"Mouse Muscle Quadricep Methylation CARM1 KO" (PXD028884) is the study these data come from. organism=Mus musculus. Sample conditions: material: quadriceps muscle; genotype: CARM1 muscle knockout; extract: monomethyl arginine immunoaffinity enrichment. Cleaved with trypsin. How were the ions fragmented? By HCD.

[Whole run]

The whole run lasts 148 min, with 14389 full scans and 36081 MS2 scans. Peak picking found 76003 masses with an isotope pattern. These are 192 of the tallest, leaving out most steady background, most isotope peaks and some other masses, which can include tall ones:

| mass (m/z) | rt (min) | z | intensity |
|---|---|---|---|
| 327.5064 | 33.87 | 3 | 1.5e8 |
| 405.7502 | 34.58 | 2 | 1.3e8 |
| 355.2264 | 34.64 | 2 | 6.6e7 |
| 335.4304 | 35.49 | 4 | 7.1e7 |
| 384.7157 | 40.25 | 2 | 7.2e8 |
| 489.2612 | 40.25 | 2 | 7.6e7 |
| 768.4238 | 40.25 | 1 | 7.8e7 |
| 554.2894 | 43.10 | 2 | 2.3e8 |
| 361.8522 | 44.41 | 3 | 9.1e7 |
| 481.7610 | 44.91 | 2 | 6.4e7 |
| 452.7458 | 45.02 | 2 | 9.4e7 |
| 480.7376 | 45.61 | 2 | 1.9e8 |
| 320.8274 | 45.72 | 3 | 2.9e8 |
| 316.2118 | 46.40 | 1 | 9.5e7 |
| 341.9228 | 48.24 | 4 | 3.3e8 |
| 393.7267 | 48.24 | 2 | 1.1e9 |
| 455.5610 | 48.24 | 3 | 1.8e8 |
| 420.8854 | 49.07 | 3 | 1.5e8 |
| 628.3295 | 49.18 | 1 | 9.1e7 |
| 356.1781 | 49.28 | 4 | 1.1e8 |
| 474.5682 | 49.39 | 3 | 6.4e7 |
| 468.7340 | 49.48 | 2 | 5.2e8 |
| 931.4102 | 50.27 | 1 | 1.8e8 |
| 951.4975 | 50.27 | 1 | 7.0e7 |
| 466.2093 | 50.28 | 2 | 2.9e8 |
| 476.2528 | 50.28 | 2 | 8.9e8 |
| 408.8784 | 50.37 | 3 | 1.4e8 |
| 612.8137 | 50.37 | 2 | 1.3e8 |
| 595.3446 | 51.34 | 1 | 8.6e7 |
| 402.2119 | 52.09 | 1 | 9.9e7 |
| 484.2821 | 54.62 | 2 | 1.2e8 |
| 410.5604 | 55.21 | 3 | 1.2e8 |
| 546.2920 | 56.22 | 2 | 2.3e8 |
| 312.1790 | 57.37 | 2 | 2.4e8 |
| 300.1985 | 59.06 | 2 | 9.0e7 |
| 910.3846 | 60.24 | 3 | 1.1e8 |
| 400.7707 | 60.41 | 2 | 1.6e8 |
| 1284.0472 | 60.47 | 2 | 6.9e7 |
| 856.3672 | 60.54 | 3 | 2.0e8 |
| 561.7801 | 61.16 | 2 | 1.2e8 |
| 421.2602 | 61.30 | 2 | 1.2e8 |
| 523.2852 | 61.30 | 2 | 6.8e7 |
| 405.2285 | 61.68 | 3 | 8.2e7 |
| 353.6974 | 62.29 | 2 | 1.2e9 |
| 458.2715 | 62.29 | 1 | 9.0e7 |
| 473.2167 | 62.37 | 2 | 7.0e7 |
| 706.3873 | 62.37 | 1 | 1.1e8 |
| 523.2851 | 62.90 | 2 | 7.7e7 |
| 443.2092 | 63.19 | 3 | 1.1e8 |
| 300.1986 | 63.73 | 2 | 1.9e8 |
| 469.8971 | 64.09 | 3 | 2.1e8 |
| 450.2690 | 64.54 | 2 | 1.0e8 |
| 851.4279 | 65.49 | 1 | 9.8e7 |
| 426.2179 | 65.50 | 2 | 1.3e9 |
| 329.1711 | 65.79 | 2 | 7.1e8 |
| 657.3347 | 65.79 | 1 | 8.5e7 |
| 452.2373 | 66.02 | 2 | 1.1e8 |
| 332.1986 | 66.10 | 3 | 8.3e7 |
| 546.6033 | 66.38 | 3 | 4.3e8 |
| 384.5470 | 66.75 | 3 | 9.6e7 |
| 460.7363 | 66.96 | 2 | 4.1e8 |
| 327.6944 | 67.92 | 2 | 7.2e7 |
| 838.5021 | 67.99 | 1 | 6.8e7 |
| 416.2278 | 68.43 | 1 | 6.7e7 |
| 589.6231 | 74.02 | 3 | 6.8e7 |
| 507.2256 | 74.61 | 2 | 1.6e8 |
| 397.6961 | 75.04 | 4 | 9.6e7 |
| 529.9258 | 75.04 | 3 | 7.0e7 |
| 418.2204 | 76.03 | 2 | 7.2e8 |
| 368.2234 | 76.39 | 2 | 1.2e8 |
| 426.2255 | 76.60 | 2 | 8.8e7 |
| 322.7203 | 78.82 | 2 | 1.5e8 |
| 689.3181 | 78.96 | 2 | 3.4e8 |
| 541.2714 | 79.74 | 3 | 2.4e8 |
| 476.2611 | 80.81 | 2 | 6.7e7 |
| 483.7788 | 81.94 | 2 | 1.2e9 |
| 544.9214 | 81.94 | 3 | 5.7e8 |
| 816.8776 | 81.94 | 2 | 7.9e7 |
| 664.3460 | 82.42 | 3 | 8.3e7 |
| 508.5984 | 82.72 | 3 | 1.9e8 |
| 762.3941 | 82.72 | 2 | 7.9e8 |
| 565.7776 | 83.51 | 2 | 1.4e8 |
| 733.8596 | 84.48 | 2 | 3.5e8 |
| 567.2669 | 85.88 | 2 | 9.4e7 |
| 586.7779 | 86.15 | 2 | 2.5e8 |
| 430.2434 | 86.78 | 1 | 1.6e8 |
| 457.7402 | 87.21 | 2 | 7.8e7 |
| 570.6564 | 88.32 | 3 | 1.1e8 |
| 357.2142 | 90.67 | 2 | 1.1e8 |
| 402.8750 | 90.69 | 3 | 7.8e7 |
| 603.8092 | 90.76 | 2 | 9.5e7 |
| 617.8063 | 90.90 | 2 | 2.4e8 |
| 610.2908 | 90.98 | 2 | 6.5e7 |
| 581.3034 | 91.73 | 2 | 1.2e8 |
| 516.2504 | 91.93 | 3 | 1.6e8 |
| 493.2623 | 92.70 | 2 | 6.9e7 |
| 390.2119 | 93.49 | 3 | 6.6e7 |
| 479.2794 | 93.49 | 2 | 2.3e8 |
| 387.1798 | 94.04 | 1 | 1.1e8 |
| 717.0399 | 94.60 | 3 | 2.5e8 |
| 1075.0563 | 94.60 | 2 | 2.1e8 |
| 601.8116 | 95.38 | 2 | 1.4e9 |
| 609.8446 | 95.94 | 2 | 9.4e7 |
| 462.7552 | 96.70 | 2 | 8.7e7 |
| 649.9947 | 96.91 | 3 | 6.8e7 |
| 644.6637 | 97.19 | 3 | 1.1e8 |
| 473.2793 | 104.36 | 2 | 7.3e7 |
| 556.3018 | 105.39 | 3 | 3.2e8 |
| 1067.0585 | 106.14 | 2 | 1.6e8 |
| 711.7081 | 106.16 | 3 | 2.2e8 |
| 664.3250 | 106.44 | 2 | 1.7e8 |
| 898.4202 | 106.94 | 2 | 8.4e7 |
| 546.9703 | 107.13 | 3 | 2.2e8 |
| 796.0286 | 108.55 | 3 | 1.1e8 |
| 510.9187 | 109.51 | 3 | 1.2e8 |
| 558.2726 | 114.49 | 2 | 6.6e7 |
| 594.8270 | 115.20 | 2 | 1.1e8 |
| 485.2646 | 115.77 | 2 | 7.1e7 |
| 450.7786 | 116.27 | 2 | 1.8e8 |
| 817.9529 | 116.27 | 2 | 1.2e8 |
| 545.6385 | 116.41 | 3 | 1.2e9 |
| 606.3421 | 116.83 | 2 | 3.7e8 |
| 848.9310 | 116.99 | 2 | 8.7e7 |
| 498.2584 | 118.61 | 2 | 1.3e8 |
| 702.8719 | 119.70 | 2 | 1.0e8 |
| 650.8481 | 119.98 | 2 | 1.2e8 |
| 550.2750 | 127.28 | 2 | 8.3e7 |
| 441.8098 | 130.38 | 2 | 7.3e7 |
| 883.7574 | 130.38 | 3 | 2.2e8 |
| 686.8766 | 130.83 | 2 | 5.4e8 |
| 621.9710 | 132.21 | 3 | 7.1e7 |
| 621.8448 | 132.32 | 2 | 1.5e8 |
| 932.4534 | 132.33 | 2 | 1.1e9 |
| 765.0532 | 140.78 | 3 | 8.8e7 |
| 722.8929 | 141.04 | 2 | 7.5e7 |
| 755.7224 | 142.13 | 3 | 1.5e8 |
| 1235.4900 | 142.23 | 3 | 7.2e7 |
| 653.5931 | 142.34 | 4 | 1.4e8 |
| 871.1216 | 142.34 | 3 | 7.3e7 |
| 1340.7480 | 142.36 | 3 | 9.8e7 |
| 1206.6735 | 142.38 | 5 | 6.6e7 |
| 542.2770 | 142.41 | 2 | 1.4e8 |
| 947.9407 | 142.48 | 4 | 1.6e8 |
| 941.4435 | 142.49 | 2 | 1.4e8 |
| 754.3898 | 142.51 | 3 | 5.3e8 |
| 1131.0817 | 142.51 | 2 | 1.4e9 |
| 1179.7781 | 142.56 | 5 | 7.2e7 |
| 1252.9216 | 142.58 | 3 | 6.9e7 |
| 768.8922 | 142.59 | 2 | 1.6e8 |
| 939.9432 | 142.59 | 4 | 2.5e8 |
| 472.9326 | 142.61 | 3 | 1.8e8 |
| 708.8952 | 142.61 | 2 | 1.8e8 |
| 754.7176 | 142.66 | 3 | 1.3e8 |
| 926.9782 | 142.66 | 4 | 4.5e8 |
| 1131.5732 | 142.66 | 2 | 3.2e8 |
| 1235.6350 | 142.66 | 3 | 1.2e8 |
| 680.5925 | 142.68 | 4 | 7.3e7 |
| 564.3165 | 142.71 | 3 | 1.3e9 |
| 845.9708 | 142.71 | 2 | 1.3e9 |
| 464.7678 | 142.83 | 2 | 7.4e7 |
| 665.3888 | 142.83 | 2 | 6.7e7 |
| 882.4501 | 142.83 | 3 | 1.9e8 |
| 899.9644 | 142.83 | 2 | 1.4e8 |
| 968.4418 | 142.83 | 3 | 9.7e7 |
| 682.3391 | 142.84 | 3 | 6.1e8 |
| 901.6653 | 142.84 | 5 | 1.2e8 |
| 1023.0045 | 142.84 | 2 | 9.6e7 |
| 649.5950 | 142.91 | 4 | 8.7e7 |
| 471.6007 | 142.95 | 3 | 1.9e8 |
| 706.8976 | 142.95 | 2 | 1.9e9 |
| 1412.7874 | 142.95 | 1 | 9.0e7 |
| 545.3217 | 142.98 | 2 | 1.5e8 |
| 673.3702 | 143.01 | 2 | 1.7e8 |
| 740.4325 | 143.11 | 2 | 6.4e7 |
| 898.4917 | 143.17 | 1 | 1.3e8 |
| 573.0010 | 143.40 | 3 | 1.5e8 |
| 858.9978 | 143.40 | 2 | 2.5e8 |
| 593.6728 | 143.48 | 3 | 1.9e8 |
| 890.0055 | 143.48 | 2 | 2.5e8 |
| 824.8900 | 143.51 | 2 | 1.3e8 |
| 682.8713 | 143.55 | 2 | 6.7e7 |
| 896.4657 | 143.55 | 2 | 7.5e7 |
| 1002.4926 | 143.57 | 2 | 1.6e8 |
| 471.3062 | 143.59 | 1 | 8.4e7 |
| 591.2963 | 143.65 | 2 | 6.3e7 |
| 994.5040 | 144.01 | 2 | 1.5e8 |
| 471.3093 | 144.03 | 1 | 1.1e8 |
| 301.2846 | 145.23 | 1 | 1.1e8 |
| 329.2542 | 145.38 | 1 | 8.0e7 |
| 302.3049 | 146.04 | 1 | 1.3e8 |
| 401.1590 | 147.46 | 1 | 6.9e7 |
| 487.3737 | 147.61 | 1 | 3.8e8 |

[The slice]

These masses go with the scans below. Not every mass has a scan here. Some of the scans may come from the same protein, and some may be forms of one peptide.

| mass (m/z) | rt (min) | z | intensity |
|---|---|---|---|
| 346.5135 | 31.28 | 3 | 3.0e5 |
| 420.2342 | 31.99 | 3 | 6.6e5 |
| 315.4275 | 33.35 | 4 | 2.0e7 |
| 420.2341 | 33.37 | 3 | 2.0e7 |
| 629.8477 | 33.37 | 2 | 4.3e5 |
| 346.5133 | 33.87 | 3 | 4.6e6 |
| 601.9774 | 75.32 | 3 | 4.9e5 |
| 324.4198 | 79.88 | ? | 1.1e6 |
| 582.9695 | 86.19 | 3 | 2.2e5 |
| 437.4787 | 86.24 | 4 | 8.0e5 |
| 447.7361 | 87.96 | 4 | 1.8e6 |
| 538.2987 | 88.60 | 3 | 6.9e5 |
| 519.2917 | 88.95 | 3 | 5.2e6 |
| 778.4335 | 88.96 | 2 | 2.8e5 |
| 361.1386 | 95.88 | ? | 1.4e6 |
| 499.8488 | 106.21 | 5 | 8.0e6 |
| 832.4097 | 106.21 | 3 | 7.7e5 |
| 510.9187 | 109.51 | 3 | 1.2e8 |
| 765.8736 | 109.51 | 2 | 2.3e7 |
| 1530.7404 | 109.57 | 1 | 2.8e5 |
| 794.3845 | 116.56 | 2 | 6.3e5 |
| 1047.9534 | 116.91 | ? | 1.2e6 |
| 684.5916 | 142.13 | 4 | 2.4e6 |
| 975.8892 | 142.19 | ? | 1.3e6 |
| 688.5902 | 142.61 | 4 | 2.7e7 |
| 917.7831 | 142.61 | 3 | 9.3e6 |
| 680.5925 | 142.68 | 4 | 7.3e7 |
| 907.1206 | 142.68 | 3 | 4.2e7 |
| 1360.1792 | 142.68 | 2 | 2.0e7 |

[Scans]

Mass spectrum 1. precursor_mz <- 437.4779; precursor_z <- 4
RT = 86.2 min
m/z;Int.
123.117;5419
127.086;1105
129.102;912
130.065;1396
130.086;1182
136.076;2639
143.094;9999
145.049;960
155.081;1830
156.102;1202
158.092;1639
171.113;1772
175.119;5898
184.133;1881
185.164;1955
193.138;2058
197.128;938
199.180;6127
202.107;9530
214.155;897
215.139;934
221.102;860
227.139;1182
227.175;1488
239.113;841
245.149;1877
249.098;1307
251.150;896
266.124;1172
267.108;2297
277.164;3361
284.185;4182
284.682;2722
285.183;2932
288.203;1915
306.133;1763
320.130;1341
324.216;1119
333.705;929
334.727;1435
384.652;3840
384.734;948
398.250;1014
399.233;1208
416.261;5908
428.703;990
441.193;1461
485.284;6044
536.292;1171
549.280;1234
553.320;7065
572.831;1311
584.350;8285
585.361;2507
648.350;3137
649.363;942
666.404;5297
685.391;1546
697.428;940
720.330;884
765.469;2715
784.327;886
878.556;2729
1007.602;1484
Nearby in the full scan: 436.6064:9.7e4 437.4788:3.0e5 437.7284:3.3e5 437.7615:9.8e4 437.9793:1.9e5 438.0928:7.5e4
Possible sequences:
#1 TPGAM(+15.99)EHELVLHQLR | 98%
Protein: Myosin-4 (Myh4, Q5SX39) (or a close relative)
Interpreted peaks:
ion	m/z
y1-NH3	158.092
a2	171.113
y1	175.119
y4++	277.164
y2	288.203
y5++	333.705
y3-H2O	398.250
y3-NH3	399.233
y3	416.261
y4-NH3	536.292
y4	553.320
y9++	572.831
y5	666.404
y6	765.469
y7	878.556
y8	1007.602

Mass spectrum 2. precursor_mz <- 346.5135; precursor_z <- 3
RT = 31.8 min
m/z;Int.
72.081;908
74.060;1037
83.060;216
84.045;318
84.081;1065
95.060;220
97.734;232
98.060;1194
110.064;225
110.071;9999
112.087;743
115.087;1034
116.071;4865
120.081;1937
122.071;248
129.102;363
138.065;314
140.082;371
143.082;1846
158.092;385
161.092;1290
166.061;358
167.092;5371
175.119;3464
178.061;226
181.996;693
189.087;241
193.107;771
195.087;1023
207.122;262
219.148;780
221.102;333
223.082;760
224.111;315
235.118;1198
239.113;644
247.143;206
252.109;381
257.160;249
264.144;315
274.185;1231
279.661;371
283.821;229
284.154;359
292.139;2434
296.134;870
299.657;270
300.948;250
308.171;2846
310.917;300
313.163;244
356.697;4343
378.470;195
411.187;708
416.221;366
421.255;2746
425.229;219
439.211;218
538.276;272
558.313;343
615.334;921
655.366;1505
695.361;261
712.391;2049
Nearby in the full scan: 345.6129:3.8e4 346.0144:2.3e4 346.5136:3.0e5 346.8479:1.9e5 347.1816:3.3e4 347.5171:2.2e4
Possible sequences:
#1 STHPH(+57.02)FVR | 75%
Protein: Myosin-4 (Myh4, Q5SX39) (or a close relative), if the peptide is right
Interpreted peaks:
ion	m/z
immonium V	72.081
immonium T	74.060
immonium H	110.071
immonium R-NH3	112.087
immonium F	120.081
y1-NH3	158.092
a2	161.092
y1	175.119
b2	189.087
int HP-CO	207.122
int FV-CO	219.148
int TH-H2O	221.102
int HP	235.118
int TH	239.113
int FV	247.143
y2-NH3	257.160
int PH(+57.02)-CO	264.144
y2	274.185
y6+++	283.821
int PH(+57.02)	292.139
y4-NH3++	299.657
y4++	308.171
y5++	356.697
y3	421.255
y6++	425.229
int PH(+57.02)F	439.211
int PH(+57.02)FV	538.276
y4	615.334
y5-NH3	695.361
y5	712.391

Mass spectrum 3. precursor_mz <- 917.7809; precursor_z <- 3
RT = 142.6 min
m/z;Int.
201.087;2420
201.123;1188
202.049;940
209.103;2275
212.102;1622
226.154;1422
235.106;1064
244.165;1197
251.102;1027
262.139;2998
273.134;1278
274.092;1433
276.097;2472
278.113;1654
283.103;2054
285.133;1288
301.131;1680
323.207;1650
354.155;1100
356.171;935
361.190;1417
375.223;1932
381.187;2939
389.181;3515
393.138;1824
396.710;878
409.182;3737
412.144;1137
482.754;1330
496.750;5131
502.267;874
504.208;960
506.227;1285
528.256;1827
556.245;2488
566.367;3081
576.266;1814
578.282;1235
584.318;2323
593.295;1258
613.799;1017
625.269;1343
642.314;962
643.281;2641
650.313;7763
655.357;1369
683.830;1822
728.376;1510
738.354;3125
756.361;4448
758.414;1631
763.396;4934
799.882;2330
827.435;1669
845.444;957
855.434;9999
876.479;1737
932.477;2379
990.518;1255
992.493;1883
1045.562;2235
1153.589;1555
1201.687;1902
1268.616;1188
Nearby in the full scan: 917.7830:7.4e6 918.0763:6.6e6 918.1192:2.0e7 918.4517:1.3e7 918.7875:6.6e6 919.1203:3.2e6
Possible sequences:
#1 AEAHFSLVHYAGTVDYNIIGW(+31.99)LDK | 90%
Protein: Myosin-4 (Myh4, Q5SX39)
Interpreted peaks:
ion	m/z
b2	201.087
int SL	201.123
int AH	209.103
int FS	235.106
y2	262.139
int HY-CO	273.134
int GW(+31.99)	276.097
int YN	278.113
int HF	285.133
int HY	301.131
int AHF	356.171
y3	375.223
a4	381.187
int IGW(+31.99)	389.181
int DYN	393.138
b4	409.182
b9++	496.750
int IIGW(+31.99)	502.267
int GW(+31.99)LD	504.208
int DYNI	506.227
a5	528.256
b5	556.245
y4-NH3	576.266
b10++	578.282
y4	593.295
b11++	613.799
b6-H2O	625.269
b12++	642.314
b6	643.281
y5	650.313
b13-H2O++	683.830
b7-H2O	738.354
b7	756.361
y6	763.396
b15++	799.882
a8	827.435
b8	855.434
y7	876.479
y8	990.518
b9	992.493
y9	1153.589
y10	1268.616

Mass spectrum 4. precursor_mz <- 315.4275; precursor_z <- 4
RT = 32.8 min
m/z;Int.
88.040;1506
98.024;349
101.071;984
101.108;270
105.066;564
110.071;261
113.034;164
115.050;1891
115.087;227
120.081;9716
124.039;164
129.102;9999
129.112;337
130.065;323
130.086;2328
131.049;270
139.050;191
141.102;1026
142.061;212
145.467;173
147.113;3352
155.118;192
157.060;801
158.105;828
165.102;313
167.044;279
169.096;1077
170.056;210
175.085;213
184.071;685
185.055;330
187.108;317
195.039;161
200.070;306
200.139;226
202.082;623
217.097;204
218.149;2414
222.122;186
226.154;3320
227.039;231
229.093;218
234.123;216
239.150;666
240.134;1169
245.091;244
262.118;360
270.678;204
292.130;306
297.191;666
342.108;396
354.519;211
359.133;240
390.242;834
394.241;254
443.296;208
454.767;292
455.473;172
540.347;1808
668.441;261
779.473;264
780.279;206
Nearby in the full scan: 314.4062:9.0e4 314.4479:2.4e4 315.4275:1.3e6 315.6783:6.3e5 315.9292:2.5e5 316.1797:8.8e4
Possible sequences:
#1 SNNFQKPKPAK | 99%
Protein: Myosin-4 (Myh4, Q5SX39) (or a close relative)
Interpreted peaks:
ion	m/z
immonium Q	101.071
immonium K	101.108
immonium F	120.081
y1-H2O	129.102
y1-NH3	130.086
int PA-CO	141.102
y1	147.113
y3++	158.105
int PA	169.096
b2-H2O	184.071
b2-NH3	185.055
y2-H2O	200.139
b2	202.082
y2	218.149
int KP	226.154
int NN	229.093
int NF-CO	234.123
int NF	262.118
y5++	270.678
y3-H2O	297.191
y7-NH3++	390.242
int PKPA	394.241
y4	443.296
y5	540.347
y6	668.441
y7-NH3	779.473

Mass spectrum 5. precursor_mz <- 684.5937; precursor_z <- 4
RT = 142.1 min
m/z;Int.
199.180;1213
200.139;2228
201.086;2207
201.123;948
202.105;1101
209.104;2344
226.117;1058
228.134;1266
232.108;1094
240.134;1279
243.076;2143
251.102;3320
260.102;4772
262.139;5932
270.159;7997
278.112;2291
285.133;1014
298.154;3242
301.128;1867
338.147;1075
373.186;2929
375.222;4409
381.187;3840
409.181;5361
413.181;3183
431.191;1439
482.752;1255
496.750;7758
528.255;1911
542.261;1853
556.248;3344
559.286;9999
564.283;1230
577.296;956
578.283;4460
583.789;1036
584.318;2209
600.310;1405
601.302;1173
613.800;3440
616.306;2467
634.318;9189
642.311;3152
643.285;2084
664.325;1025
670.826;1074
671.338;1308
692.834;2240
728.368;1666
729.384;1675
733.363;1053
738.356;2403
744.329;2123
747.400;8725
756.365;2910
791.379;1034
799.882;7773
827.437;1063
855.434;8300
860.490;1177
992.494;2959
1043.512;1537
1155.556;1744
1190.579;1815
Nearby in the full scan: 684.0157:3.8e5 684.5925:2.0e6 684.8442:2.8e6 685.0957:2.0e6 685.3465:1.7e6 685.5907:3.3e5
Against scan 3, the neutral mass is about 15.98 Da lighter. Shared peaks include scan 3's b9, b9++, b10++, b11++, b12++, b15++, y2 and y3. Shifted by that mass: scan 3's y7 to 860.490.
Possible sequences:
#1 AEAHFSLVHYAGTVDYNIIGW(+15.99)LDK | 90%
Protein: Myosin-4 (Myh4, Q5SX39)
Interpreted peaks:
ion	m/z
int NI-CO	200.139
b2	201.086
int SL	201.123
int AH	209.104
int NI	228.134
int GW(+15.99)-CO	232.108
int GW(+15.99)	260.102
y2	262.139
int YN	278.112
int HF	285.133
int HY	301.128
int EAH	338.147
int IGW(+15.99)	373.186
y3	375.222
a4	381.187
b4	409.181
int W(+15.99)LD	431.191
b9++	496.750
a5	528.255
b5	556.248
y4-H2O	559.286
y4	577.296
b10++	578.283
b11++	613.800
y5-H2O	616.306
y5	634.318
b12++	642.311
b6	643.285
b13++	692.834
a7	728.368
y6-H2O	729.384
b14-H2O++	733.363
b7-H2O	738.356
y6	747.400
b7	756.365
b15++	799.882
a8	827.437
b8	855.434
y7	860.490
b9	992.494
b10	1155.556

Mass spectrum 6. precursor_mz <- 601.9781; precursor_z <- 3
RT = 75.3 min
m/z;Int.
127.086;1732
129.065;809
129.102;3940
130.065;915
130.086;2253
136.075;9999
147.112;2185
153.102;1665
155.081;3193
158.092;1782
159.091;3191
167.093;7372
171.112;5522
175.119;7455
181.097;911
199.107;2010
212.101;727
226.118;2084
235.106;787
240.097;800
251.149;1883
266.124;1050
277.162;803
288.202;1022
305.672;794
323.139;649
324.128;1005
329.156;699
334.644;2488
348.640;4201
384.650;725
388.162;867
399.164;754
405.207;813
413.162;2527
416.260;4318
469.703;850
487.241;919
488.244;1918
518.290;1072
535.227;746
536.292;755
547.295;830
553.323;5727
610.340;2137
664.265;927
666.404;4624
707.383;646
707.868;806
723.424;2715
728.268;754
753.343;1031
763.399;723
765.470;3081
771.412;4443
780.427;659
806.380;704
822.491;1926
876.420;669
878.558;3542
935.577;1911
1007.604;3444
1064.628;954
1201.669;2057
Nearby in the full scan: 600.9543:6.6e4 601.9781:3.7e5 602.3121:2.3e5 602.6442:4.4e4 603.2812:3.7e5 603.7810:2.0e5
Against scan 1, the neutral mass is about 57.03 Da heavier. Shared peaks include that scan's y2, y3, y4, y4++, y5, y6, y7 and y8.
Possible sequences:
#1 TPGAM(+15.99)EH(+57.02)ELVLHQLR | 70%
Protein: Myosin-4 (Myh4, Q5SX39) (or a close relative), if the peptide is right
Interpreted peaks:
ion	m/z
y1-NH3	158.092
a2	171.112
y1	175.119
b2-H2O	181.097
b2	199.107
int PGA	226.118
y4++	277.162
y2	288.202
b7++	399.164
y3	416.260
y4-NH3	536.292
y4	553.323
y5	666.404
y6	765.470
y7	878.558
y8	1007.604
y9	1201.669

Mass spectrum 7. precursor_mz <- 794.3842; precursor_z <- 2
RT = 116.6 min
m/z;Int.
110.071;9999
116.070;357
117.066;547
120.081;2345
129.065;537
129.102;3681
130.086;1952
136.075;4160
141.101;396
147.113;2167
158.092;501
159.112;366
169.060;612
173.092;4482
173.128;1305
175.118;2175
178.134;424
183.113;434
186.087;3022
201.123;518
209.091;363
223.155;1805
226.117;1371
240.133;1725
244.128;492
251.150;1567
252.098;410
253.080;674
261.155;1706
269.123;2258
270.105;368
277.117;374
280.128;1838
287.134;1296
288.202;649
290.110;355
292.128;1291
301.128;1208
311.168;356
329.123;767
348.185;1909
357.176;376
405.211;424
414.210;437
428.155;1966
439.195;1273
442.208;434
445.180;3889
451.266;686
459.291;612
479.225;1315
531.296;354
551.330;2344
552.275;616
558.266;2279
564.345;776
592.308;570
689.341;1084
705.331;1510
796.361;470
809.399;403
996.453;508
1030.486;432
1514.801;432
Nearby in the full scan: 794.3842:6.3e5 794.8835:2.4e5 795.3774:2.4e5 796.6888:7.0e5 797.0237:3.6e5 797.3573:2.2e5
Possible sequences:
#1 (+57.02)-SYHIFYQIMSNK | 70%
Protein: Myosin-4 (Myh4, Q5SX39) (or a close relative), if the peptide is right
Interpreted peaks:
ion	m/z
immonium H	110.071
a1	117.066
immonium F	120.081
y1-H2O	129.102
y1-NH3	130.086
immonium Y	136.075
y1	147.113
int HI-CO	223.155
y2-NH3	244.128
int HI	251.150
y2	261.155
a2	280.128
b2-H2O	290.110
int YQ	292.128
int YH	301.128
y3	348.185
int YQI	405.211
int YHI	414.210
int FYQ	439.195
b3	445.180
y4	479.225
int IFYQ	552.275
b4	558.266
y5	592.308
b5	705.331
b7	996.453
y8	1030.486

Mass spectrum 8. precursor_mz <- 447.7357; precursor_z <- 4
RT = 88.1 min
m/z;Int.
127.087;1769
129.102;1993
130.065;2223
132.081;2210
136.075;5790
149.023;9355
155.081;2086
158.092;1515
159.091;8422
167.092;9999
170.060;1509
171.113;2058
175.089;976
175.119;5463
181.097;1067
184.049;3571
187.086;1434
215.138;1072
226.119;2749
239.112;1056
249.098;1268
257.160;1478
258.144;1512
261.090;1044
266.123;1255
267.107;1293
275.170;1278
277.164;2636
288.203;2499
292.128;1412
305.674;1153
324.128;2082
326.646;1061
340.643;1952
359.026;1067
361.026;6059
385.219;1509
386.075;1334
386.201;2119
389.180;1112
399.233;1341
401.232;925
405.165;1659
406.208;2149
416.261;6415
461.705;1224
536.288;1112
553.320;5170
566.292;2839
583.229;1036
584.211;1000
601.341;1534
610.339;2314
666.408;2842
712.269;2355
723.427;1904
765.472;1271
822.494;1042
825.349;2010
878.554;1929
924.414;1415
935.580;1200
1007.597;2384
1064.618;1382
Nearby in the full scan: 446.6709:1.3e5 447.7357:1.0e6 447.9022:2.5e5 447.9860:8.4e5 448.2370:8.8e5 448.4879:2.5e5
Possible sequences:
#1 TPGAMEH(+57.02)ELVLHQLR | 40%
#2 (+57.02)-TPGAMEHELVLHQLR | 15%
#3 TPGAMEHE(+57.02)LVLHQLR | 5%
Positional isomers that this scan does not fully resolve.
Protein: Myosin-4 (Myh4, Q5SX39) (or a close relative), if the peptide is right
Interpreted peaks, taking the likeliest candidate:
ion	m/z
y1-NH3	158.092
a2	171.113
y1	175.119
b2-H2O	181.097
int PGA	226.119
y4++	277.164
y2	288.203
y3-NH3	399.233
y9+++	401.232
y3	416.261
y4-NH3	536.288
y4	553.320
int MEH(+57.02)E	584.211
y9++	601.341
y5	666.408
y6	765.472
y7	878.554
y8	1007.597

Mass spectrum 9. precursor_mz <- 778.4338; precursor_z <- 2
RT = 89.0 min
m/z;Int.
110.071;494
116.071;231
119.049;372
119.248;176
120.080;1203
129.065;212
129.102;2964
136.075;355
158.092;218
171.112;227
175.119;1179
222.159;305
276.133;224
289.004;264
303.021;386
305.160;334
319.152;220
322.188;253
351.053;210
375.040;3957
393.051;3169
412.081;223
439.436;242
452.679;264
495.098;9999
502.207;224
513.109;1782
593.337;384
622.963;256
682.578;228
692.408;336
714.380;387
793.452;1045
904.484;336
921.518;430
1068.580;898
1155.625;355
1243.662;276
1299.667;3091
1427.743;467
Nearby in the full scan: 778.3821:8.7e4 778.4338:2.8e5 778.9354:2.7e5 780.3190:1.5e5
Possible sequences:
#1 KKGSSFQTVSALFR | 99%
Protein: Myosin-4 (Myh4, Q5SX39) (or a close relative)
Interpreted peaks:
ion	m/z
immonium F	120.080
y1-NH3	158.092
y1	175.119
y2-NH3	305.160
y2	322.188
y5	593.337
y6	692.408
y13++	714.380
y7	793.452
y8-NH3	904.484
y8	921.518
y9	1068.580
y10	1155.625
y12	1299.667
y13	1427.743

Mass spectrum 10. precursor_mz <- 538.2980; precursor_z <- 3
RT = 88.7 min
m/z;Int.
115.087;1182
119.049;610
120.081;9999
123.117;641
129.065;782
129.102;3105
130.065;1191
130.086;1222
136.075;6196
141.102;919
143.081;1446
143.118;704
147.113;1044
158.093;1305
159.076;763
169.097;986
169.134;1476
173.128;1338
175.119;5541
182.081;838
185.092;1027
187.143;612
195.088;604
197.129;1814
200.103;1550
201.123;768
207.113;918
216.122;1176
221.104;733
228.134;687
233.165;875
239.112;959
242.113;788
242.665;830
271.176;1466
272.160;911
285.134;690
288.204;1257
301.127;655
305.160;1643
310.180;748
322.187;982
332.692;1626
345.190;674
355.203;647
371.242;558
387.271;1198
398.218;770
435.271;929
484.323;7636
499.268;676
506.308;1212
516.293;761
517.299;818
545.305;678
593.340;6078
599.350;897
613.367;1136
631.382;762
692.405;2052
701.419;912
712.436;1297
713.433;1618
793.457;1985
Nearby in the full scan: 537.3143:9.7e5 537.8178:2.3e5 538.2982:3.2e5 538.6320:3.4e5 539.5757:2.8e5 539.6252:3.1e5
Possible sequences:
#1 (+57.02)-KKGSSFQTVSALFR | 40%
#2 KK(+57.02)GSSFQTVSALFR | 30%
Positional isomers that this scan does not fully resolve.
Protein: Myosin-4 (Myh4, Q5SX39) (or a close relative), if the peptide is right
Interpreted peaks, taking the likeliest candidate:
ion	m/z
immonium F	120.081
y1-NH3	158.093
y1	175.119
int SAL	272.160
y2-NH3	305.160
y2	322.187
b3	371.242
y3	435.271
y4	506.308
b5	545.305
y5	593.340
y6	692.405
y7	793.457

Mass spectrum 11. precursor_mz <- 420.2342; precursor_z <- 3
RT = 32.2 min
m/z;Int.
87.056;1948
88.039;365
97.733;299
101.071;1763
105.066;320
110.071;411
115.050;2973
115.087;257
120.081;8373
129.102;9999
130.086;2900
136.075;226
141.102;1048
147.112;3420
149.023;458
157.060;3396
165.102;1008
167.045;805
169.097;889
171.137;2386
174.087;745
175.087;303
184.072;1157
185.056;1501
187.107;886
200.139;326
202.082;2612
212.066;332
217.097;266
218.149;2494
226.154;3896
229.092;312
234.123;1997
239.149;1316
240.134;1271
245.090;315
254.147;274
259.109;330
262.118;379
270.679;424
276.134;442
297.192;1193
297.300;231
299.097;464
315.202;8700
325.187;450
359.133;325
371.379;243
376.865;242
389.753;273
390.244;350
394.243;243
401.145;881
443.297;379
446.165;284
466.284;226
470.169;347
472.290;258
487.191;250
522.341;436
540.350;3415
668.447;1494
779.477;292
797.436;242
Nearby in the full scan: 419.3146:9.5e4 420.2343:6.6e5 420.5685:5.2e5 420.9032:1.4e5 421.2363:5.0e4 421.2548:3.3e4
The same neutral mass as scan 4, in a different charge state. The peaks in common include that scan's b2, y1, y2, y4, y5, y5++ and y6.
Possible sequences:
#1 SNNFQKPKPAK | 99%
Protein: Myosin-4 (Myh4, Q5SX39) (or a close relative)
Interpreted peaks:
ion	m/z
immonium N	87.056
immonium Q	101.071
immonium F	120.081
y1-H2O	129.102
y1-NH3	130.086
int PA-CO	141.102
y1	147.112
int PA	169.097
a2	174.087
b2-H2O	184.072
b2-NH3	185.056
y2-H2O	200.139
b2	202.082
y2	218.149
int KP	226.154
int NN	229.092
int NF-CO	234.123
int NF	262.118
y5++	270.679
int FQ	276.134
y3-H2O	297.192
b3-NH3	299.097
y3	315.202
y7-NH3++	390.244
int PKPA	394.243
y4	443.297
b4-NH3	446.165
y8++	472.290
y5	540.350
y6	668.447
y7-NH3	779.477

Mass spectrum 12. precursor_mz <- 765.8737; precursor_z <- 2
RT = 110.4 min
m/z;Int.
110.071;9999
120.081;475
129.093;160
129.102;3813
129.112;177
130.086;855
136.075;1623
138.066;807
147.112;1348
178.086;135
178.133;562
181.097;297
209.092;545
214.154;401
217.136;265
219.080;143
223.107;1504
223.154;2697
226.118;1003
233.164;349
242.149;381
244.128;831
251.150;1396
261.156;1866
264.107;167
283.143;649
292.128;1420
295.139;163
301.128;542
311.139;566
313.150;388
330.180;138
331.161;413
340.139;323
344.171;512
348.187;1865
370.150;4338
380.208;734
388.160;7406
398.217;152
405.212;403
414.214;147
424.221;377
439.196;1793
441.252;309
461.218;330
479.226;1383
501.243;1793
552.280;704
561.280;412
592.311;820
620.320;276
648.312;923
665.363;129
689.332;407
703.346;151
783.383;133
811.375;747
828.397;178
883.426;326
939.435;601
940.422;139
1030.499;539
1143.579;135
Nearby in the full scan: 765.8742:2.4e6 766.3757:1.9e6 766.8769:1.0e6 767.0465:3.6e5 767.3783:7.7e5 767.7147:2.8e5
Possible sequences:
#1 SYHIFYQIMSNK | 99%
Protein: Myosin-4 (Myh4, Q5SX39) (or a close relative)
Interpreted peaks:
ion	m/z
immonium H	110.071
immonium F	120.081
y1-H2O	129.102
y1-NH3	130.086
immonium Y	136.075
y1	147.112
int QI-CO	214.154
int MS	219.080
a2	223.107
int HI-CO	223.154
int QI	242.149
y2-NH3	244.128
int HI	251.150
y2	261.156
int FY-CO	283.143
int YQ	292.128
int YH	301.128
int FY	311.139
y3-H2O	330.180
y3-NH3	331.161
y3	348.187
b3-H2O	370.150
b3	388.160
int HIF	398.217
int YQI	405.212
int YHI	414.214
int IFY	424.221
int FYQ	439.196
y4-H2O	461.218
y4	479.226
b4	501.243
int IFYQ	552.280
int YHIF	561.280
y5	592.311
a5	620.320
b5	648.312
y6-NH3	703.346
a6	783.383
b6	811.375
y7	883.426
b7	939.435
y8	1030.499
y9	1143.579

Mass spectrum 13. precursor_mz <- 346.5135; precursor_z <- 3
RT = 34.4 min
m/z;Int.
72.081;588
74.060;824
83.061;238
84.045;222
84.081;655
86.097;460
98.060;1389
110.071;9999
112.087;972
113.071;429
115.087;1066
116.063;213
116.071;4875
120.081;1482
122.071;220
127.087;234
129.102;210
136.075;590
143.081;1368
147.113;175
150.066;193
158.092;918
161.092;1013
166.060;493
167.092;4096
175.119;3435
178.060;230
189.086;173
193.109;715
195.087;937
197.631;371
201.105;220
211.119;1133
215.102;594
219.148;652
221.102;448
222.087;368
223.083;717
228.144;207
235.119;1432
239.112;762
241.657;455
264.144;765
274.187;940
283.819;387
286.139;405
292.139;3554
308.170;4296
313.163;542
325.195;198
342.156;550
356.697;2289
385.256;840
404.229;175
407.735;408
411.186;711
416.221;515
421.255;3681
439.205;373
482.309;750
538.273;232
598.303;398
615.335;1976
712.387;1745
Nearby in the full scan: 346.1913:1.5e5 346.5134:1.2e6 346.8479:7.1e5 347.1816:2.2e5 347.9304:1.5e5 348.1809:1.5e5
Possible sequences:
#1 STHPH(+57.02)FVR | 90%
Protein: Myosin-4 (Myh4, Q5SX39) (or a close relative)
Interpreted peaks:
ion	m/z
immonium V	72.081
immonium T	74.060
immonium H	110.071
immonium R-NH3	112.087
immonium F	120.081
y1-NH3	158.092
a2	161.092
y1	175.119
b2	189.086
int TH-CO	211.119
int TH-H2O	221.102
int HP	235.119
int TH	239.112
int PH(+57.02)-CO	264.144
y2	274.187
y6+++	283.819
int PH(+57.02)	292.139
y4++	308.170
int H(+57.02)F	342.156
y5++	356.697
y3-NH3	404.229
y3	421.255
int PH(+57.02)F	439.205
int PH(+57.02)FV	538.273
y4-NH3	598.303
y4	615.335
y5	712.387

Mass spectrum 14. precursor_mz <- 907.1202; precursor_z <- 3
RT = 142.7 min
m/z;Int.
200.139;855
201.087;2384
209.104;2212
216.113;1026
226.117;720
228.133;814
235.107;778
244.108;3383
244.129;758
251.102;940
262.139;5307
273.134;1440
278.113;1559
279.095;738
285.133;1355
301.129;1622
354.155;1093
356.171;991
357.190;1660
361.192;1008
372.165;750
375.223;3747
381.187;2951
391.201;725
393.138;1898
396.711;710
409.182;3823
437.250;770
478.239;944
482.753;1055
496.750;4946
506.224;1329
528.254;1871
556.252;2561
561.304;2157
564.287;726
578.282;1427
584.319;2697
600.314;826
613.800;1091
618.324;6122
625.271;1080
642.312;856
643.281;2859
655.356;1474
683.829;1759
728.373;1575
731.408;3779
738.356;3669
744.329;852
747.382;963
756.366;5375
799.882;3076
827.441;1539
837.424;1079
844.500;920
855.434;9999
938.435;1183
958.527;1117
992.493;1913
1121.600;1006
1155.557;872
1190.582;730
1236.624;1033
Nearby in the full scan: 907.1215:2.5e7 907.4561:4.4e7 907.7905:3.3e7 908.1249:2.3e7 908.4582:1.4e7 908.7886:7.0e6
Compared with scan 5, this peptide measures about 16.01 Da lighter. Shared peaks include scan 5's b9++, b10, b10++, b11++, b12++, b15++, y2 and y3. Shifted by that mass: that scan's y5 to 618.324, y6 to 731.408.
Possible sequences:
#1 AEAHFSLVHYAGTVDYNIIGWLDK | 99%
Protein: Myosin-4 (Myh4, Q5SX39)
Interpreted peaks:
ion	m/z
int NI-CO	200.139
b2	201.087
int AH	209.104
int GW-CO	216.113
int NI	228.133
int FS	235.107
int GW	244.108
a3	244.129
int DY-CO	251.102
y2	262.139
int HY-CO	273.134
int YN	278.113
int DY	279.095
int HF	285.133
int HY	301.129
int HFS-H2O	354.155
int AHF	356.171
int IGW	357.190
int HFS	372.165
y3	375.223
a4	381.187
int DYN	393.138
b4	409.182
int SLVH	437.250
b9++	496.750
int DYNI	506.224
a5	528.254
b5	556.252
y4	561.304
b10++	578.282
y5-H2O	600.314
b11++	613.800
y5	618.324
b6-H2O	625.271
b12++	642.312
b6	643.281
b13-H2O++	683.829
a7	728.373
y6	731.408
b7-H2O	738.356
y13++	747.382
b7	756.366
b15++	799.882
a8	827.441
b8-H2O	837.424
b8	855.434
b17++	938.435
y8	958.527
b9	992.493
y9	1121.600
b10	1155.557
y10	1236.624

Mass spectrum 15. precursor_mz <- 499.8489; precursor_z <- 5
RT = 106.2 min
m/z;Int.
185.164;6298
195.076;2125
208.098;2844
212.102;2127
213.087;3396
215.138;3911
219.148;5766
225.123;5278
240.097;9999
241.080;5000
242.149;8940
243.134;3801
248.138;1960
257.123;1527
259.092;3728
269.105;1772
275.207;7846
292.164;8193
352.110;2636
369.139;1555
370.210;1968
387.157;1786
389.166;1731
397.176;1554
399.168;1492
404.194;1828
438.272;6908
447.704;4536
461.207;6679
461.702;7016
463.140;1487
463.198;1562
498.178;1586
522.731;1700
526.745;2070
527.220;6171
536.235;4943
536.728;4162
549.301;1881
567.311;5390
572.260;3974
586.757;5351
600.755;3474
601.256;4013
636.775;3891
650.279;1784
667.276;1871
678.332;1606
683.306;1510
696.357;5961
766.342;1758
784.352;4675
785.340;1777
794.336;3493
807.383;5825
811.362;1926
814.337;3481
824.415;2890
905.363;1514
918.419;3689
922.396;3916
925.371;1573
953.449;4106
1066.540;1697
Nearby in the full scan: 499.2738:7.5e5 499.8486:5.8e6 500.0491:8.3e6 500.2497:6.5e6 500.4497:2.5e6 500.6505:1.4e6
Possible sequences:
#1 LQQFFNHHMFVLEQEEYKK | 99%
Protein: Myosin-4 (Myh4, Q5SX39) (or a close relative)
Interpreted peaks:
ion	m/z
b2-NH3	225.123
b2	242.149
y2	275.207
b3	370.210
int NHH	389.166
y6-NH3++	404.194
y3	438.272
int FNHH	536.235
y4-H2O	549.301
y4	567.311
y5-H2O	678.332
y5	696.357
y6-NH3	807.383
y6	824.415
y7	953.449
y8	1066.540

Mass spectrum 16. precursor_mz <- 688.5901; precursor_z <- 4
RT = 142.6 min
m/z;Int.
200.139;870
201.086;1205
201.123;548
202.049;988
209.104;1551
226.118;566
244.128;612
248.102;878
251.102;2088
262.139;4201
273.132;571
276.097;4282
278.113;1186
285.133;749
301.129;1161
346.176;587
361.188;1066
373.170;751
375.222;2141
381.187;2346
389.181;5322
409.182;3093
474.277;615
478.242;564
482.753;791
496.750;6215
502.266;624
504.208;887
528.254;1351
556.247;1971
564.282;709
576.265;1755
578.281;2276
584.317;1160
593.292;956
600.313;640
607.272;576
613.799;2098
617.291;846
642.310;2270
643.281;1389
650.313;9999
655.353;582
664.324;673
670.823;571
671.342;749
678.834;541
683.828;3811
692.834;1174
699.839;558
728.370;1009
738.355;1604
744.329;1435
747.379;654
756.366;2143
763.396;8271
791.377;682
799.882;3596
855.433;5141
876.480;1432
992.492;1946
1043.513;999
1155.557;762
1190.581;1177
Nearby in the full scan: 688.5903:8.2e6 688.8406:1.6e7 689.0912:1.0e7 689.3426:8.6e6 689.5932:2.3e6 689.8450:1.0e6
Same neutral mass as scan 3, at another charge and at about the same time. The peaks in common include that scan's b12++, b15++, y2, y3, y4, y5, y6 and y7.
Possible sequences:
#1 AEAHFSLVHYAGTVDYNIIGW(+31.99)LDK | 90%
Protein: Myosin-4 (Myh4, Q5SX39)
Interpreted peaks:
ion	m/z
b2	201.086
int SL	201.123
int AH	209.104
a3	244.128
int GW(+31.99)-CO	248.102
y2	262.139
int HY-CO	273.132
int GW(+31.99)	276.097
int YN	278.113
int HF	285.133
int HY	301.129
int GTVD	373.170
y3	375.222
a4	381.187
int IGW(+31.99)	389.181
b4	409.182
b9++	496.750
int IIGW(+31.99)	502.266
int GW(+31.99)LD	504.208
a5	528.254
b5	556.247
y4-NH3	576.265
b10++	578.281
y4	593.292
b11++	613.799
b12++	642.310
b6	643.281
y5	650.313
b13-H2O++	683.828
b13++	692.834
a7	728.370
b7-H2O	738.355
b7	756.366
y6	763.396
b15++	799.882
b8	855.433
y7	876.480
b9	992.492
b10	1155.557

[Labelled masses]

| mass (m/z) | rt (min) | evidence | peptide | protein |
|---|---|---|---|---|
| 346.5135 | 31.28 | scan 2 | STHPH(+57.02)FVR (uncertain) | Myh4 (or a close relative), if the peptide is right |
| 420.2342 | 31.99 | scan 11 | SNNFQKPKPAK | Myh4 (or a close relative) |
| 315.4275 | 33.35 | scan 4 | SNNFQKPKPAK | Myh4 (or a close relative) |
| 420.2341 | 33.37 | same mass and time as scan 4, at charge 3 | SNNFQKPKPAK | Myh4 (or a close relative) |
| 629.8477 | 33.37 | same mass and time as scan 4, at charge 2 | SNNFQKPKPAK | Myh4 (or a close relative) |
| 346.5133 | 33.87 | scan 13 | STHPH(+57.02)FVR | Myh4 (or a close relative) |
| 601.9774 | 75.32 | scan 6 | TPGAM(+15.99)EH(+57.02)ELVLHQLR (uncertain) | Myh4 (or a close relative), if the peptide is right |
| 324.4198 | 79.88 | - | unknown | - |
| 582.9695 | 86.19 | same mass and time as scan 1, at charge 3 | TPGAM(+15.99)EHELVLHQLR | Myh4 (or a close relative) |
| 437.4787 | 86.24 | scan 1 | TPGAM(+15.99)EHELVLHQLR | Myh4 (or a close relative) |
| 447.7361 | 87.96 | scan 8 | TPGAMEH(+57.02)ELVLHQLR (only a guess) | Myh4 (or a close relative), if the peptide is right |
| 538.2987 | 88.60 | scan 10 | (+57.02)-KKGSSFQTVSALFR (only a guess) | Myh4 (or a close relative), if the peptide is right |
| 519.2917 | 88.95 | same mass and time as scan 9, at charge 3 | KKGSSFQTVSALFR | Myh4 (or a close relative) |
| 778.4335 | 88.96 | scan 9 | KKGSSFQTVSALFR | Myh4 (or a close relative) |
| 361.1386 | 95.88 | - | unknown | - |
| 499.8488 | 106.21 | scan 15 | LQQFFNHHMFVLEQEEYKK | Myh4 (or a close relative) |
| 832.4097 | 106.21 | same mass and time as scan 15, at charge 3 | LQQFFNHHMFVLEQEEYKK | Myh4 (or a close relative) |
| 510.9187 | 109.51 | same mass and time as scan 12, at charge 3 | SYHIFYQIMSNK | Myh4 (or a close relative) |
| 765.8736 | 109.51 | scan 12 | SYHIFYQIMSNK | Myh4 (or a close relative) |
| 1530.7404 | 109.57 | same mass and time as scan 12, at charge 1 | SYHIFYQIMSNK | Myh4 (or a close relative) |
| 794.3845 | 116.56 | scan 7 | (+57.02)-SYHIFYQIMSNK (uncertain) | Myh4 (or a close relative), if the peptide is right |
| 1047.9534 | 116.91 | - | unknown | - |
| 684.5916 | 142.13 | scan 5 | AEAHFSLVHYAGTVDYNIIGW(+15.99)LDK | Myh4 |
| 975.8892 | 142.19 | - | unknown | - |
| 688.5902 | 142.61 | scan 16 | AEAHFSLVHYAGTVDYNIIGW(+31.99)LDK | Myh4 |
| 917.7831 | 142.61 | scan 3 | AEAHFSLVHYAGTVDYNIIGW(+31.99)LDK | Myh4 |
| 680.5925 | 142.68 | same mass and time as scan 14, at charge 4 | AEAHFSLVHYAGTVDYNIIGWLDK | Myh4 |
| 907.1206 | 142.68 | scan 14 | AEAHFSLVHYAGTVDYNIIGWLDK | Myh4 |
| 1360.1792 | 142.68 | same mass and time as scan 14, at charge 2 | AEAHFSLVHYAGTVDYNIIGWLDK | Myh4 |

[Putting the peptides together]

- Scans 1, 3, 4, 5, 9, 11, 12, 13, 14, 15 and 16: 7 peptides of Myosin-4 (Myh4, Q5SX39). These scans cover residues 285-296, 488-506, 563-573, 576-599, 643-656, 668-675 and 684-698 of its 1939 residues. 6 of the peptides could also come from a close relative. Scans 2, 6, 7, 8 and 10 may belong here too.